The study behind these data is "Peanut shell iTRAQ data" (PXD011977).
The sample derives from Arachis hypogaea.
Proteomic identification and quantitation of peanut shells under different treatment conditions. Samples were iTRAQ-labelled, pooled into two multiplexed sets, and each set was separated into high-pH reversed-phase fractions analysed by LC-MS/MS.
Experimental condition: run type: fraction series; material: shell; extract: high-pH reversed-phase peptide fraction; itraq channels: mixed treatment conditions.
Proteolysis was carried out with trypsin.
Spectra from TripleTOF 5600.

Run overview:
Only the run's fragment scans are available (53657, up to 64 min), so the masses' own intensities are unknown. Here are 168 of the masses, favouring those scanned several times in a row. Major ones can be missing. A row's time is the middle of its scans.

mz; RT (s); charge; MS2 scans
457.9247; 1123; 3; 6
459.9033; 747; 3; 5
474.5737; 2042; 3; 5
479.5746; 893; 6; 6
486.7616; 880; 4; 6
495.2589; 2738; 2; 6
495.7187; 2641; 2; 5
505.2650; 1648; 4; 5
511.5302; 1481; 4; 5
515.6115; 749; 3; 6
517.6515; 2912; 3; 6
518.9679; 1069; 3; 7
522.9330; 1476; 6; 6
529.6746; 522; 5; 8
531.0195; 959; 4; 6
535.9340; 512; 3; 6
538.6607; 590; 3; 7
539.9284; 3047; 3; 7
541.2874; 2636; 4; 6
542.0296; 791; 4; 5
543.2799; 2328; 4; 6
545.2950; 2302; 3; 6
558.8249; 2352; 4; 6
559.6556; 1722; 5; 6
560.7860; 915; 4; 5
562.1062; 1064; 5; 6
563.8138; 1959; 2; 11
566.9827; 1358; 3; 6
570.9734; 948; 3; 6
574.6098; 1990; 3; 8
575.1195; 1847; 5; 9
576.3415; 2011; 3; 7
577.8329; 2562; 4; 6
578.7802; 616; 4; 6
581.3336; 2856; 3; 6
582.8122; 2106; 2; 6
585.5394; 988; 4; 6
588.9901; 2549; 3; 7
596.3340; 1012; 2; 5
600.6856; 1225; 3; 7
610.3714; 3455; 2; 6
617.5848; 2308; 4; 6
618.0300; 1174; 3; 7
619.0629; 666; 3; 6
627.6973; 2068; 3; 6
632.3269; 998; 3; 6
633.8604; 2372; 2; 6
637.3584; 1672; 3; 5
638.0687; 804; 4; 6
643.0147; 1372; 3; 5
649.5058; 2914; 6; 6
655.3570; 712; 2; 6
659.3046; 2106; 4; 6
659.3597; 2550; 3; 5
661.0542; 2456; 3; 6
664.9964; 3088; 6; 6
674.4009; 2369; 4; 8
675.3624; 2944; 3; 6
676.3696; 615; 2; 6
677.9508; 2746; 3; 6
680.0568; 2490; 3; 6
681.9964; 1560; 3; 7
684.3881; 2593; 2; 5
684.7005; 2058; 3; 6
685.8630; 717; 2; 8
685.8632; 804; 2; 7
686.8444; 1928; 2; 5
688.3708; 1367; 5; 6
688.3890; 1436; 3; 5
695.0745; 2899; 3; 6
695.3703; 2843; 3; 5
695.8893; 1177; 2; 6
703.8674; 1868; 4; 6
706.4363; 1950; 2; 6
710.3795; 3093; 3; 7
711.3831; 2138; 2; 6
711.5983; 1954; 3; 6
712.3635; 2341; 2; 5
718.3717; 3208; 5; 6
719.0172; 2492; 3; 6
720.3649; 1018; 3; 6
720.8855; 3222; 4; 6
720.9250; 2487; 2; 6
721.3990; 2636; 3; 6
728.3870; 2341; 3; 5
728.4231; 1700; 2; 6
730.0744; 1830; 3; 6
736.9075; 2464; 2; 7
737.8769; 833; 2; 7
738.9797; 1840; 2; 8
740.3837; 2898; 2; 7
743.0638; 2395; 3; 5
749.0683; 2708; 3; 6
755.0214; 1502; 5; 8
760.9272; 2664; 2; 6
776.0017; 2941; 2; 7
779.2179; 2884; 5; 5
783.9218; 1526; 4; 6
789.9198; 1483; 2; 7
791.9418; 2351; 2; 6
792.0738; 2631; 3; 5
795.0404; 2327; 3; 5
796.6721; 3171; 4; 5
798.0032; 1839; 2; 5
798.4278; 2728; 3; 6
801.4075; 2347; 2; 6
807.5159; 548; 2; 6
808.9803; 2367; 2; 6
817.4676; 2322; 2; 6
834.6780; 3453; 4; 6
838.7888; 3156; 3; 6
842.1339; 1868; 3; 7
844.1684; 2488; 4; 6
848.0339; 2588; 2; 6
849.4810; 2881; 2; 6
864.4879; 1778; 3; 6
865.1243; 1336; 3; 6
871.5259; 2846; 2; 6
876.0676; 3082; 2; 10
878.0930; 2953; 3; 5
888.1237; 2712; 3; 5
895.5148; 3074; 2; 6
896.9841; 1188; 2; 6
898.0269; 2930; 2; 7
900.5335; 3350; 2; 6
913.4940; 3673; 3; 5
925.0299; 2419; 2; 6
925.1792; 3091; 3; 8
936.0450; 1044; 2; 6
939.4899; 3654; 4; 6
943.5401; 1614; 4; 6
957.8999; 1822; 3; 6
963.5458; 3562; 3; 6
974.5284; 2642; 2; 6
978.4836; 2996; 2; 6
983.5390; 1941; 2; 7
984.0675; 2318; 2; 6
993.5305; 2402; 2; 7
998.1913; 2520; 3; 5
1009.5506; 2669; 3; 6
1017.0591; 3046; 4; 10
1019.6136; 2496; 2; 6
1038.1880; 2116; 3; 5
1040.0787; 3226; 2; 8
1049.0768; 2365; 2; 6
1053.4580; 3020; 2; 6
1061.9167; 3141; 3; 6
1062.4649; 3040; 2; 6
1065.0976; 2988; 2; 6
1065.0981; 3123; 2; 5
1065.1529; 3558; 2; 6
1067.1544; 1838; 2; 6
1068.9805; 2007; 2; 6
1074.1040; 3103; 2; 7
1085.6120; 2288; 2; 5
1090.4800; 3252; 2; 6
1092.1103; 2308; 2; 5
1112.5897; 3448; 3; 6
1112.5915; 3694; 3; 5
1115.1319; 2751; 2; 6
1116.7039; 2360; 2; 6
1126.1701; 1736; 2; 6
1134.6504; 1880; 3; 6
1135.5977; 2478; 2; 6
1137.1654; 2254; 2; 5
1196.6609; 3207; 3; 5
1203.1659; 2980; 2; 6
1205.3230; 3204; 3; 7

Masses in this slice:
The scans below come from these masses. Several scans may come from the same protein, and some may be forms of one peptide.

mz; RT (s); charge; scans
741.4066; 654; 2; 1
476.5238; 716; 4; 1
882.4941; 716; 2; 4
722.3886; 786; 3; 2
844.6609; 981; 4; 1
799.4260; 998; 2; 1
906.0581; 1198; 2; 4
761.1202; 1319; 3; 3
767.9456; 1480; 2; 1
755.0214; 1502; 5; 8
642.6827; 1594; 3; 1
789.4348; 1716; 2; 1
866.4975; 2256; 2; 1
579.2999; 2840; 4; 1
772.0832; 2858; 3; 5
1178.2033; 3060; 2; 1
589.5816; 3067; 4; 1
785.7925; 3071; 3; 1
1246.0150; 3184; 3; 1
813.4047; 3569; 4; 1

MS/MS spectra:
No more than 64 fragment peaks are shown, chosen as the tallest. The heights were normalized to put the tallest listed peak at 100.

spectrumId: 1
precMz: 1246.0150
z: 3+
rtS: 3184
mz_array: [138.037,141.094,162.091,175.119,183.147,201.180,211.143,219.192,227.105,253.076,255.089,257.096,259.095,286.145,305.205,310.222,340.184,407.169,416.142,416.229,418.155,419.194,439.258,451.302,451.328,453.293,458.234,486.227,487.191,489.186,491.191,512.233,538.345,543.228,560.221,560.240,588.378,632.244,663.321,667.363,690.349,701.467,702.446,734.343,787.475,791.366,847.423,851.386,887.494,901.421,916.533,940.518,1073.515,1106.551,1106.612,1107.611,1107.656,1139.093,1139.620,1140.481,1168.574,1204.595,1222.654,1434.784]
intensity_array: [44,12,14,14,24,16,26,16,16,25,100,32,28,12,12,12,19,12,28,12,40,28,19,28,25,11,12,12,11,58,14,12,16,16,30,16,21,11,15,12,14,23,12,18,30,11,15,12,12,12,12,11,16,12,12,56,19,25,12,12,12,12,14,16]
Matched peaks: y2 (588.378); y3 (701.467); y7 (1107.611); y8 (1222.654); y10 (1434.784); y13++ (887.494); y17++ (1106.612)
Call: [iTRAQ8plex]-YAAIC[Carbamidomethyl]QEN[Deamidated]GLVPIVEPEILVDGPHDIHK[iTRAQ8plex]
How sure: 0.40
Next best: [iTRAQ8plex]-YAAIC[Carbamidomethyl]QENGLVPIVEPEILVDGPHDIHK[iTRAQ8plex] selected as M+1 (confidence 0.35)
The 1 Da shift has two readings: isotope or deamidation.

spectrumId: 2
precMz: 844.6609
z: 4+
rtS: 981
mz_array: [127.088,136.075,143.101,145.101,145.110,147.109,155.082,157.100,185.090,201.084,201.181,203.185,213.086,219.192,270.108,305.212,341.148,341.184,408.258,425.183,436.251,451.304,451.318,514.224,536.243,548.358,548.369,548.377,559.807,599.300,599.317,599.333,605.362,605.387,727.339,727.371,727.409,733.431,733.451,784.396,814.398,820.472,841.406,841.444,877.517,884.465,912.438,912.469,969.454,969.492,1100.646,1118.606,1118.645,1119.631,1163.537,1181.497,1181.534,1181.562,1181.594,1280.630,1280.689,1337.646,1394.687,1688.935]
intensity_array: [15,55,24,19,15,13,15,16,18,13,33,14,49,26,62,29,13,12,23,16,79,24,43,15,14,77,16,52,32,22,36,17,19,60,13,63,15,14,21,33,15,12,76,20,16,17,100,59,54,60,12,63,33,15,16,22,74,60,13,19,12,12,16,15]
Matched peaks: y1 (451.318); y2 (548.369); y3 (605.387); y5 (733.451); y6 (820.472); y7 (877.517); y10 (1118.606); y10++ (559.807); b1 (436.251); b2 (599.317); b3 (727.371); b4 (784.396); b5 (841.406); b6 (912.469); b7 (969.492); b9 (1181.562); b10 (1280.630); b11 (1337.646); b12 (1394.687); b9-H2O (1163.537); a1 (408.258); a6 (884.465); int. GP-CO (127.088); int. GP (155.082); int. PS (185.090); int. PD (213.086); int. GPD (270.108); int. AGPD (341.148); immonium Y (136.075); tag ion (305.212)
Call: [iTRAQ8plex]-MYQGGAGPDVGGAGAAEDDYAPSGGSGAGPK[iTRAQ8plex]
How sure: 0.99

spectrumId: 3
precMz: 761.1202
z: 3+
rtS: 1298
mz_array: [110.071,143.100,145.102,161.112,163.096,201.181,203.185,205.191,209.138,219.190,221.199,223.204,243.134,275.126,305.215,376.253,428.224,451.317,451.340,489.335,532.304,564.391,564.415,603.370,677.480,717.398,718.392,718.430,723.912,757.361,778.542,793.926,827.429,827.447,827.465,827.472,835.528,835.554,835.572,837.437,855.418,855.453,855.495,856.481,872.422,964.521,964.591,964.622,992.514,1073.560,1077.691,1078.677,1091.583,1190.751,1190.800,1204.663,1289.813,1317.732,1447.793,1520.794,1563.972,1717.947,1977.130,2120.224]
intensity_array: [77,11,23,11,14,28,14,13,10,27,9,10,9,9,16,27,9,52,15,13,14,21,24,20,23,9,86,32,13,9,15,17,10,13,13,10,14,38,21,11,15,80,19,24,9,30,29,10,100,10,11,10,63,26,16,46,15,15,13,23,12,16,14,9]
Matched peaks: y1 (451.317); y2 (564.391); y3 (677.480); y4 (778.542); y5 (835.554); y6 (964.591); y7 (1077.691); y8 (1190.751); y9 (1289.813); y11 (1563.972); b1 (376.253); b2 (489.335); b3 (603.370); b4 (718.392); b5 (855.453); b5++ (428.224); b6 (992.514); b7 (1091.583); b8 (1204.663); b9 (1317.732); b10++ (723.912); b13 (1717.947); b5-H2O (837.437); b7-H2O (1073.560); b12-H2O++ (793.926); a5 (827.465); a6 (964.521); int. LE (243.134); int. HH (275.126); immonium H (110.071)
Call: [iTRAQ8plex]-ALNDHHVLLEGTLLK[iTRAQ8plex]
How sure: 0.99

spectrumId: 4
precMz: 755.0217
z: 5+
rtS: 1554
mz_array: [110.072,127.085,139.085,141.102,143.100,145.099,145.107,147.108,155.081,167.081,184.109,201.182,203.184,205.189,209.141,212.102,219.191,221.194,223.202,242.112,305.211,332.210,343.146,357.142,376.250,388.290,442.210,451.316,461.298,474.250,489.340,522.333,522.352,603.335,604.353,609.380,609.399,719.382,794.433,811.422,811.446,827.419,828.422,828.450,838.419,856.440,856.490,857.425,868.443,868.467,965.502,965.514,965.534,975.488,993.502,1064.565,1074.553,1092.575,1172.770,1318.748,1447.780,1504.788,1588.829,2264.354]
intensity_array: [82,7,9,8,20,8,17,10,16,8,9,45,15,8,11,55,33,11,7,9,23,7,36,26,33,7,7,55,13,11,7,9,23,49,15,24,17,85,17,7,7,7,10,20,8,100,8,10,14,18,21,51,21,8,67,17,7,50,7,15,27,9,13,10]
Relative to scan 3, this peptide measures about 1489.73 Da heavier. The peaks in common include that scan's b1, b2 and y1.
Matched peaks: y1 (451.316); y2 (522.352); y3 (609.380); y5 (811.446); y6 (868.467); y7 (965.514); b1 (376.250); b2 (489.340); b3 (604.353); b4 (719.382); b5 (856.440); b6 (993.502); b7 (1092.575); b8++ (603.335); b9 (1318.748); b10 (1447.780); b11 (1504.788); b15 (2264.354); y5-NH3 (794.433); y7-H2O++ (474.250); b6-H2O (975.488); b7-H2O (1074.553); b12-NH3 (1588.829); a5 (828.450); a6 (965.502); int. PG-CO (127.085); int. PG (155.081); int. PN-CO (184.109); int. PN (212.102); int. PGS (242.112); int. PGSD (357.142); int. PNMV (442.210); immonium H (110.072); tag ion (305.211)
Call: [iTRAQ8plex]-ALN[Deamidated]DHHVLLEGTLLK[iTRAQ8plex]PNMVTPGSDSAK[iTRAQ8plex]
How sure: 0.98

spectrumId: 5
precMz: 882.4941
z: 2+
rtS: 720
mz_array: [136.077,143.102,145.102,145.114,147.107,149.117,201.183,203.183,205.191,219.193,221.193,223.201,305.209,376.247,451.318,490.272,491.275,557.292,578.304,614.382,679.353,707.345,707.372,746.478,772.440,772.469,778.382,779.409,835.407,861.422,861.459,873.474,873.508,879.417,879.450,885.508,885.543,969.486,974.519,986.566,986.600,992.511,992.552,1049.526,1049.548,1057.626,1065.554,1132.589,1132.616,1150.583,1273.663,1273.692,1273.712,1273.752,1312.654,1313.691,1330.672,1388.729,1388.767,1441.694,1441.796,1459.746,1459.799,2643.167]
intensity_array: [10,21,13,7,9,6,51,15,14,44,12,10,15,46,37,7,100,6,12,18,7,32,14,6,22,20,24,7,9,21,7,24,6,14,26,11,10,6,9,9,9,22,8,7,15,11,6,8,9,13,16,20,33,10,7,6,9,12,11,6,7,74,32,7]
Matched peaks: y1 (451.318); y2 (614.382); y4 (772.440); y5 (885.543); y6 (986.566); y7 (1057.626); y9 (1273.692); y10 (1388.729); b1 (376.247); b2 (491.275); b3 (578.304); b4 (707.345); b5 (778.382); b6 (879.450); b7 (992.511); b8 (1049.548); b9 (1150.583); b6-H2O (861.422); b7-H2O (974.519); b9-H2O (1132.589); a4 (679.353); precursor-H2O++ (873.474); immonium Y (136.077); tag ion (305.209)
Call: [iTRAQ8plex]-AN[Deamidated]SEATLGTYK[iTRAQ8plex]
How sure: 0.99

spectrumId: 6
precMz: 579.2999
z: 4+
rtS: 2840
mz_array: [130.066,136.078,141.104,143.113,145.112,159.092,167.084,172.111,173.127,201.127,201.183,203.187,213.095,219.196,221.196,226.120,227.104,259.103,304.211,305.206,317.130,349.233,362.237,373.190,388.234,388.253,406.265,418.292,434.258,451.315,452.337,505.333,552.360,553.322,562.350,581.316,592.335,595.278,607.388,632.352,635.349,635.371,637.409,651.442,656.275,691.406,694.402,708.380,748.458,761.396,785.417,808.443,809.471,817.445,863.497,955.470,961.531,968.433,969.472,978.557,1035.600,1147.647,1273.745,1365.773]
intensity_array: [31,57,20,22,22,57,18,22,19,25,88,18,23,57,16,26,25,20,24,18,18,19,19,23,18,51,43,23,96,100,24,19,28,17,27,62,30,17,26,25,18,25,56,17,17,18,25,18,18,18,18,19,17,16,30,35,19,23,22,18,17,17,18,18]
Matched peaks: y1 (451.315); y2 (637.409); y4 (863.497); b1 (434.258); b2 (581.316); b3 (694.402); b4 (808.443); b6 (978.557); b6-NH3 (961.531); a1 (406.265); a2 (553.322); immonium W (159.092)
Call: [iTRAQ8plex]-EFINVAMNIDPEWK[iTRAQ8plex]
How sure: 0.99

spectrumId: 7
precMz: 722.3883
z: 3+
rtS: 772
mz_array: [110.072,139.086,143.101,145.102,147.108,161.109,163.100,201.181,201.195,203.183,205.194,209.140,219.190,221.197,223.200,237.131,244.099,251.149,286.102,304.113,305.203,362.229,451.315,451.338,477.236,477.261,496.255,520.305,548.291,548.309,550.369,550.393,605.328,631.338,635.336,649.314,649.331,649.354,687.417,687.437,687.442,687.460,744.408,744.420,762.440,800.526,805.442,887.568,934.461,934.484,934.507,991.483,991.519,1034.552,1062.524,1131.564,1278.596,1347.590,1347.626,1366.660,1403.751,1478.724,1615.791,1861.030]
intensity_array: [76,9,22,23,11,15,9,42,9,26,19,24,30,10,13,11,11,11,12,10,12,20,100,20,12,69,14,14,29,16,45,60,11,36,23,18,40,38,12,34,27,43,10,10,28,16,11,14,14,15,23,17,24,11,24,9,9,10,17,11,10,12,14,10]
Matched peaks: y1 (451.315); y2 (550.393); y3 (687.442); y4 (800.526); y5 (887.568); y11 (1403.751); b1 (362.229); b2 (477.261); b3 (548.291); b4 (649.354); b5 (762.440); b7 (934.484); b8 (991.483); b9 (1062.524); b11 (1278.596); b13 (1478.724); b14 (1615.791); b4-H2O (631.338); b5-H2O (744.420); b10-H2O (1131.564); b12-H2O (1347.626); a3 (520.305); int. LH (251.149); int. SES-H2O (286.102); int. SES (304.113); immonium H (110.072)
Call: [iTRAQ8plex]-GDATLGDGASESLHVK[iTRAQ8plex]
How sure: 0.99

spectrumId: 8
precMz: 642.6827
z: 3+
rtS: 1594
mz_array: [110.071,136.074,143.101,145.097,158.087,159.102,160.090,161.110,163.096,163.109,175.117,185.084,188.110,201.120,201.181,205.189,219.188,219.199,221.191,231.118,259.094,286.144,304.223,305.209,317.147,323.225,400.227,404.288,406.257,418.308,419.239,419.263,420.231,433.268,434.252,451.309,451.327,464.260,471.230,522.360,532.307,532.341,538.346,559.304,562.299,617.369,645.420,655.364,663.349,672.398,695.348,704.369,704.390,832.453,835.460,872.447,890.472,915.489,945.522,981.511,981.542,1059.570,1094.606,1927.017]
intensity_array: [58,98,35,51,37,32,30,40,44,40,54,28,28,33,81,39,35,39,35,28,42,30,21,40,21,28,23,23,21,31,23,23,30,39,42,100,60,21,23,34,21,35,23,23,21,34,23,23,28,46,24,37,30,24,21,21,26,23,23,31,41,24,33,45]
Matched peaks: y1 (175.117); y5 (617.369); y6 (704.390); y7 (832.453); y8 (945.522); b5 (981.542); b6 (1094.606); b8++ (655.364); y8-H2O++ (464.260); b2-NH3 (559.304); b3-NH3 (672.398); b4-NH3 (835.460); int. RLYE (562.299); immonium Y (136.074)
Call: [iTRAQ8plex]-DRLYEIQSSLLER
How sure: 0.90

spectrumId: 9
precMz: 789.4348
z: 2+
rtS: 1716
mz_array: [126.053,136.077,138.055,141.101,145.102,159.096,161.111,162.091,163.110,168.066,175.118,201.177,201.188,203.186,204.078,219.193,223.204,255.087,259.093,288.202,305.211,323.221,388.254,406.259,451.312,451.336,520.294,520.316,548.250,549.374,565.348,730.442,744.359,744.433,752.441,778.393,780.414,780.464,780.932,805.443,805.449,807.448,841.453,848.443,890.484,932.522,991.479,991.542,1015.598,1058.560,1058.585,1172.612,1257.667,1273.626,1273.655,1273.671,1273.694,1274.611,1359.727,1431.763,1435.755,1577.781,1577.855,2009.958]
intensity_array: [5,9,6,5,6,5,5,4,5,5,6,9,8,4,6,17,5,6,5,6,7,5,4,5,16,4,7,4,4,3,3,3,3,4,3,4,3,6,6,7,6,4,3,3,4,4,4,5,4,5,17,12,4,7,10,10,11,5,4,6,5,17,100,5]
Matched peaks: y1 (175.118); y2 (288.202); y7 (848.443); y9 (1058.560); y10 (1172.612); b1 (406.259); b2 (520.294); b4 (730.442); b9-NH3 (1273.626); precursor-H2O++ (780.414); precursor-NH3++ (780.932); precursor (1577.855); tag ion (305.211)
Call: [iTRAQ8plex]-TNPLQTMAELR
How sure: 0.90

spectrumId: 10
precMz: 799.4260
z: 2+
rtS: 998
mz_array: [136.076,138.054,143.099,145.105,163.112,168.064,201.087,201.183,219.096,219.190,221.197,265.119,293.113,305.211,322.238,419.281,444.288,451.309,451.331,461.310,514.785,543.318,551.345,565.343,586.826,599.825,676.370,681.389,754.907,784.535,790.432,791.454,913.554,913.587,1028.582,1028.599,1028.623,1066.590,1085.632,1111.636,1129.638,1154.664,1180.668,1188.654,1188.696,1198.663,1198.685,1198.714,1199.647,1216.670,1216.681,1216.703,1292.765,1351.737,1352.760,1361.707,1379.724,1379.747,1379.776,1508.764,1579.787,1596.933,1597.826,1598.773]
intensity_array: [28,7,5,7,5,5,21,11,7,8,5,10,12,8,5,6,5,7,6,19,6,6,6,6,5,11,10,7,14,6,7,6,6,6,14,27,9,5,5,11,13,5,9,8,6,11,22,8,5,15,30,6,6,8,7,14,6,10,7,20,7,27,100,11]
Matched peaks: y2 (219.096); b1 (461.310); b4 (784.535); b5 (913.587); b6 (1028.599); b7 (1129.638); b8 (1216.681); b9 (1379.747); b10 (1508.764); b10++ (754.907); y2-H2O (201.087); b7-H2O (1111.636); b8-H2O (1198.663); b8-NH3 (1199.647); precursor-H2O++ (790.432); precursor (1597.826); immonium Y (136.076); tag ion (305.211)
Call: [iTRAQ8plex]-RPLLEDTSYEA
How sure: 0.99

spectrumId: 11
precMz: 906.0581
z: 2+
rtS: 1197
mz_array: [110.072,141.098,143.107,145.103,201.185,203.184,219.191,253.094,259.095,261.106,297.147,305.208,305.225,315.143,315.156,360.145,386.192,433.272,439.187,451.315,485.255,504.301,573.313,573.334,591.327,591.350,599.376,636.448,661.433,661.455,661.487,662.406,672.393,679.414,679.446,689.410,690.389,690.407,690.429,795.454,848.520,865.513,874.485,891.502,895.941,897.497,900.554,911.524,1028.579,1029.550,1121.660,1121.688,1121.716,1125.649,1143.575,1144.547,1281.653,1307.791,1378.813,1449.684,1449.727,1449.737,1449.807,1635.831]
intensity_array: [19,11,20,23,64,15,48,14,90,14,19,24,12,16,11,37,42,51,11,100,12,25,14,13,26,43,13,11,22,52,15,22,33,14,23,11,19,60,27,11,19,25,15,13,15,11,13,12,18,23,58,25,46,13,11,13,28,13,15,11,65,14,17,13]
Matched peaks: y1 (451.315); y3 (661.455); y7 (1121.688); y9 (1307.791); y10 (1378.813); b1 (433.272); b2 (504.301); b3 (591.350); b4 (690.407); b6 (900.554); b3-H2O (573.334); b4-H2O (672.393)
Call: [iTRAQ8plex]-QASVPISYPLK[iTRAQ8plex]
How sure: 0.99

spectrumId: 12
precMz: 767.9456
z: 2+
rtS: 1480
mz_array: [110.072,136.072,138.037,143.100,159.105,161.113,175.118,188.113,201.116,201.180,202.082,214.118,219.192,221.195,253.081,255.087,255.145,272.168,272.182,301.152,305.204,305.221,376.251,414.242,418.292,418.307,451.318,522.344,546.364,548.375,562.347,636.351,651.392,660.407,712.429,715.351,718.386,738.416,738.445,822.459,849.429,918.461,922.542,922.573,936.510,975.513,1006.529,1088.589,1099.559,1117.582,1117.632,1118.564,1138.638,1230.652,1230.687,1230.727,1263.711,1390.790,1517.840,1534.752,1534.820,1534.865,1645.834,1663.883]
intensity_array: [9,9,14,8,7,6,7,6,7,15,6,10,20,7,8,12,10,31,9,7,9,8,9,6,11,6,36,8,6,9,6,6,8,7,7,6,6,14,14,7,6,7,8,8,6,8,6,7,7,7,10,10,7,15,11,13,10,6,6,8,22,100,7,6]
Matched peaks: y1 (175.118); y2 (272.168); y6 (712.429); y9 (1117.582); b1 (418.292); b8 (1263.711); y2-NH3 (255.145); y9-H2O (1099.559); b7-NH3 (1117.632); immonium Y (136.072)
Call: [iTRAQ8plex]-LQNYVVIEPR
How sure: 0.99

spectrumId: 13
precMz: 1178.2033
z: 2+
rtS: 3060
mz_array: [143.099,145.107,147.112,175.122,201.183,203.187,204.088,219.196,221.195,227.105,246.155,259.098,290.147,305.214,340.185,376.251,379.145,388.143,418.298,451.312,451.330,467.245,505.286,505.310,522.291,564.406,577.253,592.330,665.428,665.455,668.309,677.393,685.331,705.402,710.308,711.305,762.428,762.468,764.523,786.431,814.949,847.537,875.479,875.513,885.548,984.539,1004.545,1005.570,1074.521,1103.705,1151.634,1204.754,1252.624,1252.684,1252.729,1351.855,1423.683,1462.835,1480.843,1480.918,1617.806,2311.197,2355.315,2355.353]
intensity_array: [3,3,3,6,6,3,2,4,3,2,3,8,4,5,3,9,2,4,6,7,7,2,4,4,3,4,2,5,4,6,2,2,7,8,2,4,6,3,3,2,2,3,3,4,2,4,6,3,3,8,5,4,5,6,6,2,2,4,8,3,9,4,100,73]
Matched peaks: y1 (451.312); y2 (564.406); y3 (665.455); y4 (764.523); y7 (1103.705); y8 (1204.754); y10 (1480.843); b1 (376.251); b2 (505.286); b3 (592.330); b4 (705.402); b5 (762.428); b6 (875.513); b7 (1004.545); b8 (1151.634); b9 (1252.684); b11 (1462.835); tag ion (305.214)
Call: [iTRAQ8plex]-AESLGIEFTPLEVTLK[iTRAQ8plex]
How sure: 0.99

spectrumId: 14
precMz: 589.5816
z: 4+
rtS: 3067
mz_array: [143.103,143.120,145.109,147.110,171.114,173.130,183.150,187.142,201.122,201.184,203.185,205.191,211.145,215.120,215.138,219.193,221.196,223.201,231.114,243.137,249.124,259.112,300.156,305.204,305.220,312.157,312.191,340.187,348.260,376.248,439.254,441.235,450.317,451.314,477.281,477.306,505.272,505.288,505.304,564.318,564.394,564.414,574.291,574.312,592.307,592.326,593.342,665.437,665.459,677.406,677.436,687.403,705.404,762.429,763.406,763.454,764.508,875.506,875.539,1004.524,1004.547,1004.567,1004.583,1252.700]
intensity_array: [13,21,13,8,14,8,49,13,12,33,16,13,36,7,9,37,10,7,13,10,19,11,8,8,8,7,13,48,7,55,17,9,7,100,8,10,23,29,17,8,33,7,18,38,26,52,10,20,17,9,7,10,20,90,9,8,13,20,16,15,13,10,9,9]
Same neutral mass as scan 13, at another charge and at about the same time. Shared peaks include that scan's b4, b5, b6, b7, y1, y2, y3 and y4.
Matched peaks: y1 (451.314); y2 (564.394); y3 (665.459); y4 (764.508); b1 (376.248); b2 (505.288); b3 (592.326); b4 (705.404); b5 (762.429); b6 (875.506); b7 (1004.547); y5-H2O (875.539); b3-H2O (574.312); b4-H2O (687.403); a1 (348.260); a2 (477.306); a3 (564.318); a4 (677.406); int. TL-CO (187.142); int. SL (201.122); int. TL (215.138); int. FT (249.124); int. TPL (312.191); int. PLEV (439.254)
Call: [iTRAQ8plex]-AESLGIEFTPLEVTLK[iTRAQ8plex]
How sure: 0.99

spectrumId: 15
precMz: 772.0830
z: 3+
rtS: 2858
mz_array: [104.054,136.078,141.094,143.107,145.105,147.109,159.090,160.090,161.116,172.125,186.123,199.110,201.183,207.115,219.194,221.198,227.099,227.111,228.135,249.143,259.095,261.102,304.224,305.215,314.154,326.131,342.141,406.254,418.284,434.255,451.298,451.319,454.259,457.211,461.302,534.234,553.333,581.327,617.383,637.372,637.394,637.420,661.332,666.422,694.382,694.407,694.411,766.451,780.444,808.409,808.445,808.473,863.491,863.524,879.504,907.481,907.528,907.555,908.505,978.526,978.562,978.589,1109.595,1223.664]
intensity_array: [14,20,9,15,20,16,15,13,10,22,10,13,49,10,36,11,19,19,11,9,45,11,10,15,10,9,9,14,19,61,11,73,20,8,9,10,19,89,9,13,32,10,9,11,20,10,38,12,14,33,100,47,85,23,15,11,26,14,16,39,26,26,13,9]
Same neutral mass as scan 6, in a different charge state and at about the same time. Shared peaks include that scan's b1, b2, b3, b4, b6, y1 and y4.
Matched peaks: y1 (451.319); y2 (637.394); y3 (766.451); y4 (863.491); y5 (978.526); b1 (434.255); b2 (581.327); b3 (694.407); b4 (808.445); b5 (907.528); b6 (978.562); b7 (1109.595); b8 (1223.664); a1 (406.254); a2 (553.333); a3 (666.422); int. IN (228.135); immonium M (104.054); immonium W (159.090); tag ion (305.215)
Call: [iTRAQ8plex]-EFINVAMNIDPEWK[iTRAQ8plex]
How sure: 0.99

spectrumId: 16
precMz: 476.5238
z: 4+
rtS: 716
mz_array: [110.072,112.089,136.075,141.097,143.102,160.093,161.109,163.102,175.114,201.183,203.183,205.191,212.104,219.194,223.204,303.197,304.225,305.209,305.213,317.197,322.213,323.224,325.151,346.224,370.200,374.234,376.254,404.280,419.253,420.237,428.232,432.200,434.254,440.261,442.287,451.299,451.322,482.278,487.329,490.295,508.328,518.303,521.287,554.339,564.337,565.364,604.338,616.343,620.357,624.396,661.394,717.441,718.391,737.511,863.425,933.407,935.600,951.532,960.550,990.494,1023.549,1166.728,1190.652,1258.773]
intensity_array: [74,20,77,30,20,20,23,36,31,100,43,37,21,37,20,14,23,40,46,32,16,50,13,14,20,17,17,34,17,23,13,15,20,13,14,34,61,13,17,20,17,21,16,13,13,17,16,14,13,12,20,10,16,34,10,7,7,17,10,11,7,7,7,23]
Matched peaks: no assignments
Call: unknown

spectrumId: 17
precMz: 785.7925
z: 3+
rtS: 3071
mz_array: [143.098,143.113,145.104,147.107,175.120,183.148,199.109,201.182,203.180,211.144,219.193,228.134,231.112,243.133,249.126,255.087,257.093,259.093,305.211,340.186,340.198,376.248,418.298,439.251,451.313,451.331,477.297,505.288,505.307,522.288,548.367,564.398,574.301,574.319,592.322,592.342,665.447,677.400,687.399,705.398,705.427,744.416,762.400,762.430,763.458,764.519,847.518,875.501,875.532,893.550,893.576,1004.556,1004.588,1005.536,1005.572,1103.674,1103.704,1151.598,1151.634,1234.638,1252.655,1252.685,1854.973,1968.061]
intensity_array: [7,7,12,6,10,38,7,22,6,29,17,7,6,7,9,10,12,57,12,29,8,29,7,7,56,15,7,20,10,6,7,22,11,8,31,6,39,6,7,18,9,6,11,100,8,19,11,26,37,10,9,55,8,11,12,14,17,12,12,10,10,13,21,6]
Same neutral mass as scan 13, at another charge and at about the same time. The peaks in common include that scan's b7, b8, b9, y1, y2, y3, y4 and y7.
Matched peaks: y1 (451.313); y2 (564.398); y3 (665.447); y4 (764.519); y5 (893.550); y7 (1103.704); b1 (376.248); b2 (505.288); b3 (592.322); b4 (705.398); b5 (762.430); b6 (875.501); b7 (1004.556); b8 (1151.634); b9 (1252.685); b3-H2O (574.319); b4-H2O (687.399); b5-H2O (744.416); b9-H2O (1234.638); a2 (477.297); a6 (847.518); int. PL-CO (183.148); int. PL (211.144); int. IE (243.133); int. PLE (340.186); int. PLEV (439.251); tag ion (305.211)
Call: [iTRAQ8plex]-AESLGIEFTPLEVTLK[iTRAQ8plex]
How sure: 0.99

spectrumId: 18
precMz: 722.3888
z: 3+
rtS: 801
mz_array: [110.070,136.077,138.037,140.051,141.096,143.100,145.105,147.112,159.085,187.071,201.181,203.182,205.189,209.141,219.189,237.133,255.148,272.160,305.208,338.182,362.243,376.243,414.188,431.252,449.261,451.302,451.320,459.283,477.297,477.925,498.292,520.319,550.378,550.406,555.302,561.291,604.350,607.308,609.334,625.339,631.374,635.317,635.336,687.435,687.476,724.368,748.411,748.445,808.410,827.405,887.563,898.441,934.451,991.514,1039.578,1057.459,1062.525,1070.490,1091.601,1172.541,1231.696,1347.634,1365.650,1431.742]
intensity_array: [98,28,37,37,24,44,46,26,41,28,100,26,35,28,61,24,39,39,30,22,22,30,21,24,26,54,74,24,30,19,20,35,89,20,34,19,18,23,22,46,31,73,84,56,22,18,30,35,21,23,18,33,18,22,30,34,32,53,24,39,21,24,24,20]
The same precursor as scan 7 and at about the same time. The peaks in common include scan 7's b9, y1, y3 and y5.
Matched peaks: y1 (451.320); y2 (550.378); y3 (687.435); y5 (887.563); y9 (1231.696); b8 (991.514); b9 (1062.525); b12 (1365.650); b14++ (808.410); b12-H2O (1347.634); a2 (449.261); int. TLG (272.160); int. SLH (338.182); immonium H (110.070)
Call: [iTRAQ8plex]-GDATLGDGASESLHVK[iTRAQ8plex]
How sure: 0.99

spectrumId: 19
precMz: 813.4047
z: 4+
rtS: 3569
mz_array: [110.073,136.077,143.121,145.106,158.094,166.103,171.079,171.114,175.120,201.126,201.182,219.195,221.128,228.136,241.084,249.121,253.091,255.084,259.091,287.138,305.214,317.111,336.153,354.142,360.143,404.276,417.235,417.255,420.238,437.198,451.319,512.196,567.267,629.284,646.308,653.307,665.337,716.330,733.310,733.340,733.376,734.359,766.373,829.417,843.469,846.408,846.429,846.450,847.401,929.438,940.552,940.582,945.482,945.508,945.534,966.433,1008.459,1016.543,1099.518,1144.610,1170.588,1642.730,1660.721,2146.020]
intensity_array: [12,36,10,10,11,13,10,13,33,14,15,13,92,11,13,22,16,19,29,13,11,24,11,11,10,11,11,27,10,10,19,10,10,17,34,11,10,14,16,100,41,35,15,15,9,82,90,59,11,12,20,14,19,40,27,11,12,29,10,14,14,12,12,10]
Matched peaks: y1 (175.120); y5 (646.308); y6 (733.340); y7 (846.429); y8 (945.508); y9 (1016.543); y11 (1144.610); y16++ (846.450); b2 (249.121); b3 (336.153); b4 (437.198); b9 (1008.459); b15 (1660.721); y1-NH3 (158.094); y2-NH3 (287.138); y5-NH3 (629.284); y6-NH3 (716.330); y7-NH3 (829.417); b15-H2O (1642.730); b20-H2O (2146.020); a2 (221.128); int. GL (171.114); int. GLG (228.136); int. HD (253.091); int. EE (259.091); int. HDT (354.142); immonium H (110.073); immonium Y (136.077)
Call: TFSTEEEALDLAHDTIYGLGAAVISNDLER
How sure: 0.90

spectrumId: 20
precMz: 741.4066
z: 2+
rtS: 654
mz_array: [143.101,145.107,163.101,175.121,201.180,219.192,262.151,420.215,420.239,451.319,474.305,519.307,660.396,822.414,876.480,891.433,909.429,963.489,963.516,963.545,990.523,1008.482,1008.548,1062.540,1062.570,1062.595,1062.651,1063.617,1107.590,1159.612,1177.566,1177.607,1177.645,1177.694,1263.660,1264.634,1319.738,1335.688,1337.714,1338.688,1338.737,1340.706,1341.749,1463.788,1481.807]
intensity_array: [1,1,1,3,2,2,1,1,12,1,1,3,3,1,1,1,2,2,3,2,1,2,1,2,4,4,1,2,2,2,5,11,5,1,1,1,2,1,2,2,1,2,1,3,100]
Matched peaks: y1 (175.121); y2 (262.151); y4 (474.305); y6 (660.396); y8 (876.480); y9 (963.516); y10 (1062.570); b1 (420.239); b2 (519.307); b5 (822.414); b6 (909.429); b8 (1107.590); b6-H2O (891.433); b7-H2O (990.523); precursor (1481.807)
Call: [iTRAQ8plex]-DVSSESVVISR
How sure: 0.99

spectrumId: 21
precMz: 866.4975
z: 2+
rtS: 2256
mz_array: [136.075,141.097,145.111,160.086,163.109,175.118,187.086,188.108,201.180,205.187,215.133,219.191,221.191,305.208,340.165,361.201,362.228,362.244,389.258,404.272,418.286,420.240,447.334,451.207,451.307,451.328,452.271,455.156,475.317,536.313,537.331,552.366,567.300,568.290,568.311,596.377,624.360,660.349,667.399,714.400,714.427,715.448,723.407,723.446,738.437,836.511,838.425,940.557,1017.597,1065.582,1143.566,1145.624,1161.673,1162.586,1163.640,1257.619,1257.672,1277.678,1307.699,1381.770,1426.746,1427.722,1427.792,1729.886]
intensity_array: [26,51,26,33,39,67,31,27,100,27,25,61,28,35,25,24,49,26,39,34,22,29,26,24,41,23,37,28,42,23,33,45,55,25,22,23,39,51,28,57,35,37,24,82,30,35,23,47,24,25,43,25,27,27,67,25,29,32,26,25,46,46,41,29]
Matched peaks: y1 (175.118); y2 (361.201); y5 (660.349); y11 (1257.672); b1 (362.228); b2 (475.317)
Call: [iTRAQ8plex]-GILQAGVEGELWR
How sure: 0.90

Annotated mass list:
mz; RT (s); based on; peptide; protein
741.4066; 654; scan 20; [iTRAQ8plex]-DVSSESVVISR; proline--tRNA ligase (A0A445C6W4)
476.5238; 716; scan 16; unknown; -
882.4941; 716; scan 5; [iTRAQ8plex]-AN[Deamidated]SEATLGTYK[iTRAQ8plex]; Fructose-bisphosphate aldolase (T2B9M0)
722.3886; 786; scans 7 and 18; [iTRAQ8plex]-GDATLGDGASESLHVK[iTRAQ8plex]; a variant or close relative of Fructose-bisphosphate aldolase (T2B9M0)
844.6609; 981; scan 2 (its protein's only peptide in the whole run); [iTRAQ8plex]-MYQGGAGPDVGGAGAAEDDYAPSGGSGAGPK[iTRAQ8plex]; Heat shock cognate 70 kDa protein (A0A444YMG7) (rests on one peptide)
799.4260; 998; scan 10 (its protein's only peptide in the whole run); [iTRAQ8plex]-RPLLEDTSYEA; Major facilitator superfamily (MFS) profile domain-containing protein (A0A444WVW0) (rests on one peptide)
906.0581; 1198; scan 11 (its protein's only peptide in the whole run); [iTRAQ8plex]-QASVPISYPLK[iTRAQ8plex]; mannosyl-glycoprotein endo-beta-N-acetylglucosaminidase (A0A445C513) (rests on one peptide)
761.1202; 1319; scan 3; [iTRAQ8plex]-ALNDHHVLLEGTLLK[iTRAQ8plex]; Fructose-bisphosphate aldolase (T2B9M0)
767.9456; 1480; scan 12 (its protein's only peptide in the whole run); [iTRAQ8plex]-LQNYVVIEPR; Non-specific phospholipase (A0A445BND3) (rests on one peptide)
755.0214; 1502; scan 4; [iTRAQ8plex]-ALN[Deamidated]DHHVLLEGTLLK[iTRAQ8plex]PNMVTPGSDSAK[iTRAQ8plex]; Fructose-bisphosphate aldolase (T2B9M0)
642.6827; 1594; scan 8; [iTRAQ8plex]-DRLYEIQSSLLER; proline--tRNA ligase (A0A445C6W4)
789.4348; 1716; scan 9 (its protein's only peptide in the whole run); [iTRAQ8plex]-TNPLQTMAELR; DNA-directed RNA polymerase subunit beta (A0A444X610) (rests on one peptide)
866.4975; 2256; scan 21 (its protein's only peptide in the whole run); [iTRAQ8plex]-GILQAGVEGELWR; Alpha-amylase (A0A444YWK1) (rests on one peptide)
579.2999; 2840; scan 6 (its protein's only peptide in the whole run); [iTRAQ8plex]-EFINVAMNIDPEWK[iTRAQ8plex]; Asparagine synthetase [glutamine-hydrolyzing] (A0A444YB10) (rests on one peptide)
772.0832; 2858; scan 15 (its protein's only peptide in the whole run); [iTRAQ8plex]-EFINVAMNIDPEWK[iTRAQ8plex]; Asparagine synthetase [glutamine-hydrolyzing] (A0A444YB10) (rests on one peptide)
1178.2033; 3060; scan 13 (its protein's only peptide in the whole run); [iTRAQ8plex]-AESLGIEFTPLEVTLK[iTRAQ8plex]; NAD-dependent epimerase/dehydratase domain-containing protein (A0A445A7F8) (rests on one peptide)
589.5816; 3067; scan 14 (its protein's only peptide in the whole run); [iTRAQ8plex]-AESLGIEFTPLEVTLK[iTRAQ8plex]; NAD-dependent epimerase/dehydratase domain-containing protein (A0A445A7F8) (rests on one peptide)
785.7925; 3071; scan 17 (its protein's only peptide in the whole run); [iTRAQ8plex]-AESLGIEFTPLEVTLK[iTRAQ8plex]; NAD-dependent epimerase/dehydratase domain-containing protein (A0A445A7F8) (rests on one peptide)
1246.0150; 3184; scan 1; [iTRAQ8plex]-YAAIC[Carbamidomethyl]QEN[Deamidated]GLVPIVEPEILVDGPHDIHK[iTRAQ8plex] (only a guess); Fructose-bisphosphate aldolase (T2B9M0), if the peptide is right
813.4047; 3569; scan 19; TFSTEEEALDLAHDTIYGLGAAVISNDLER; aminobutyraldehyde dehydrogenase (A0A445EPG6)

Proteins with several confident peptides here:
- Scans 3, 4, 5, 7 and 18: 4 peptides of Fructose-bisphosphate aldolase (Ahy_A07g032979, T2B9M0) or of its close relatives. Scan 1 may belong here too.
- Scans 8 and 20: 2 peptides of proline--tRNA ligase (Ahy_A07g032442, A0A445C6W4). These scans cover residues 418-428 and 454-466 of its 547 residues.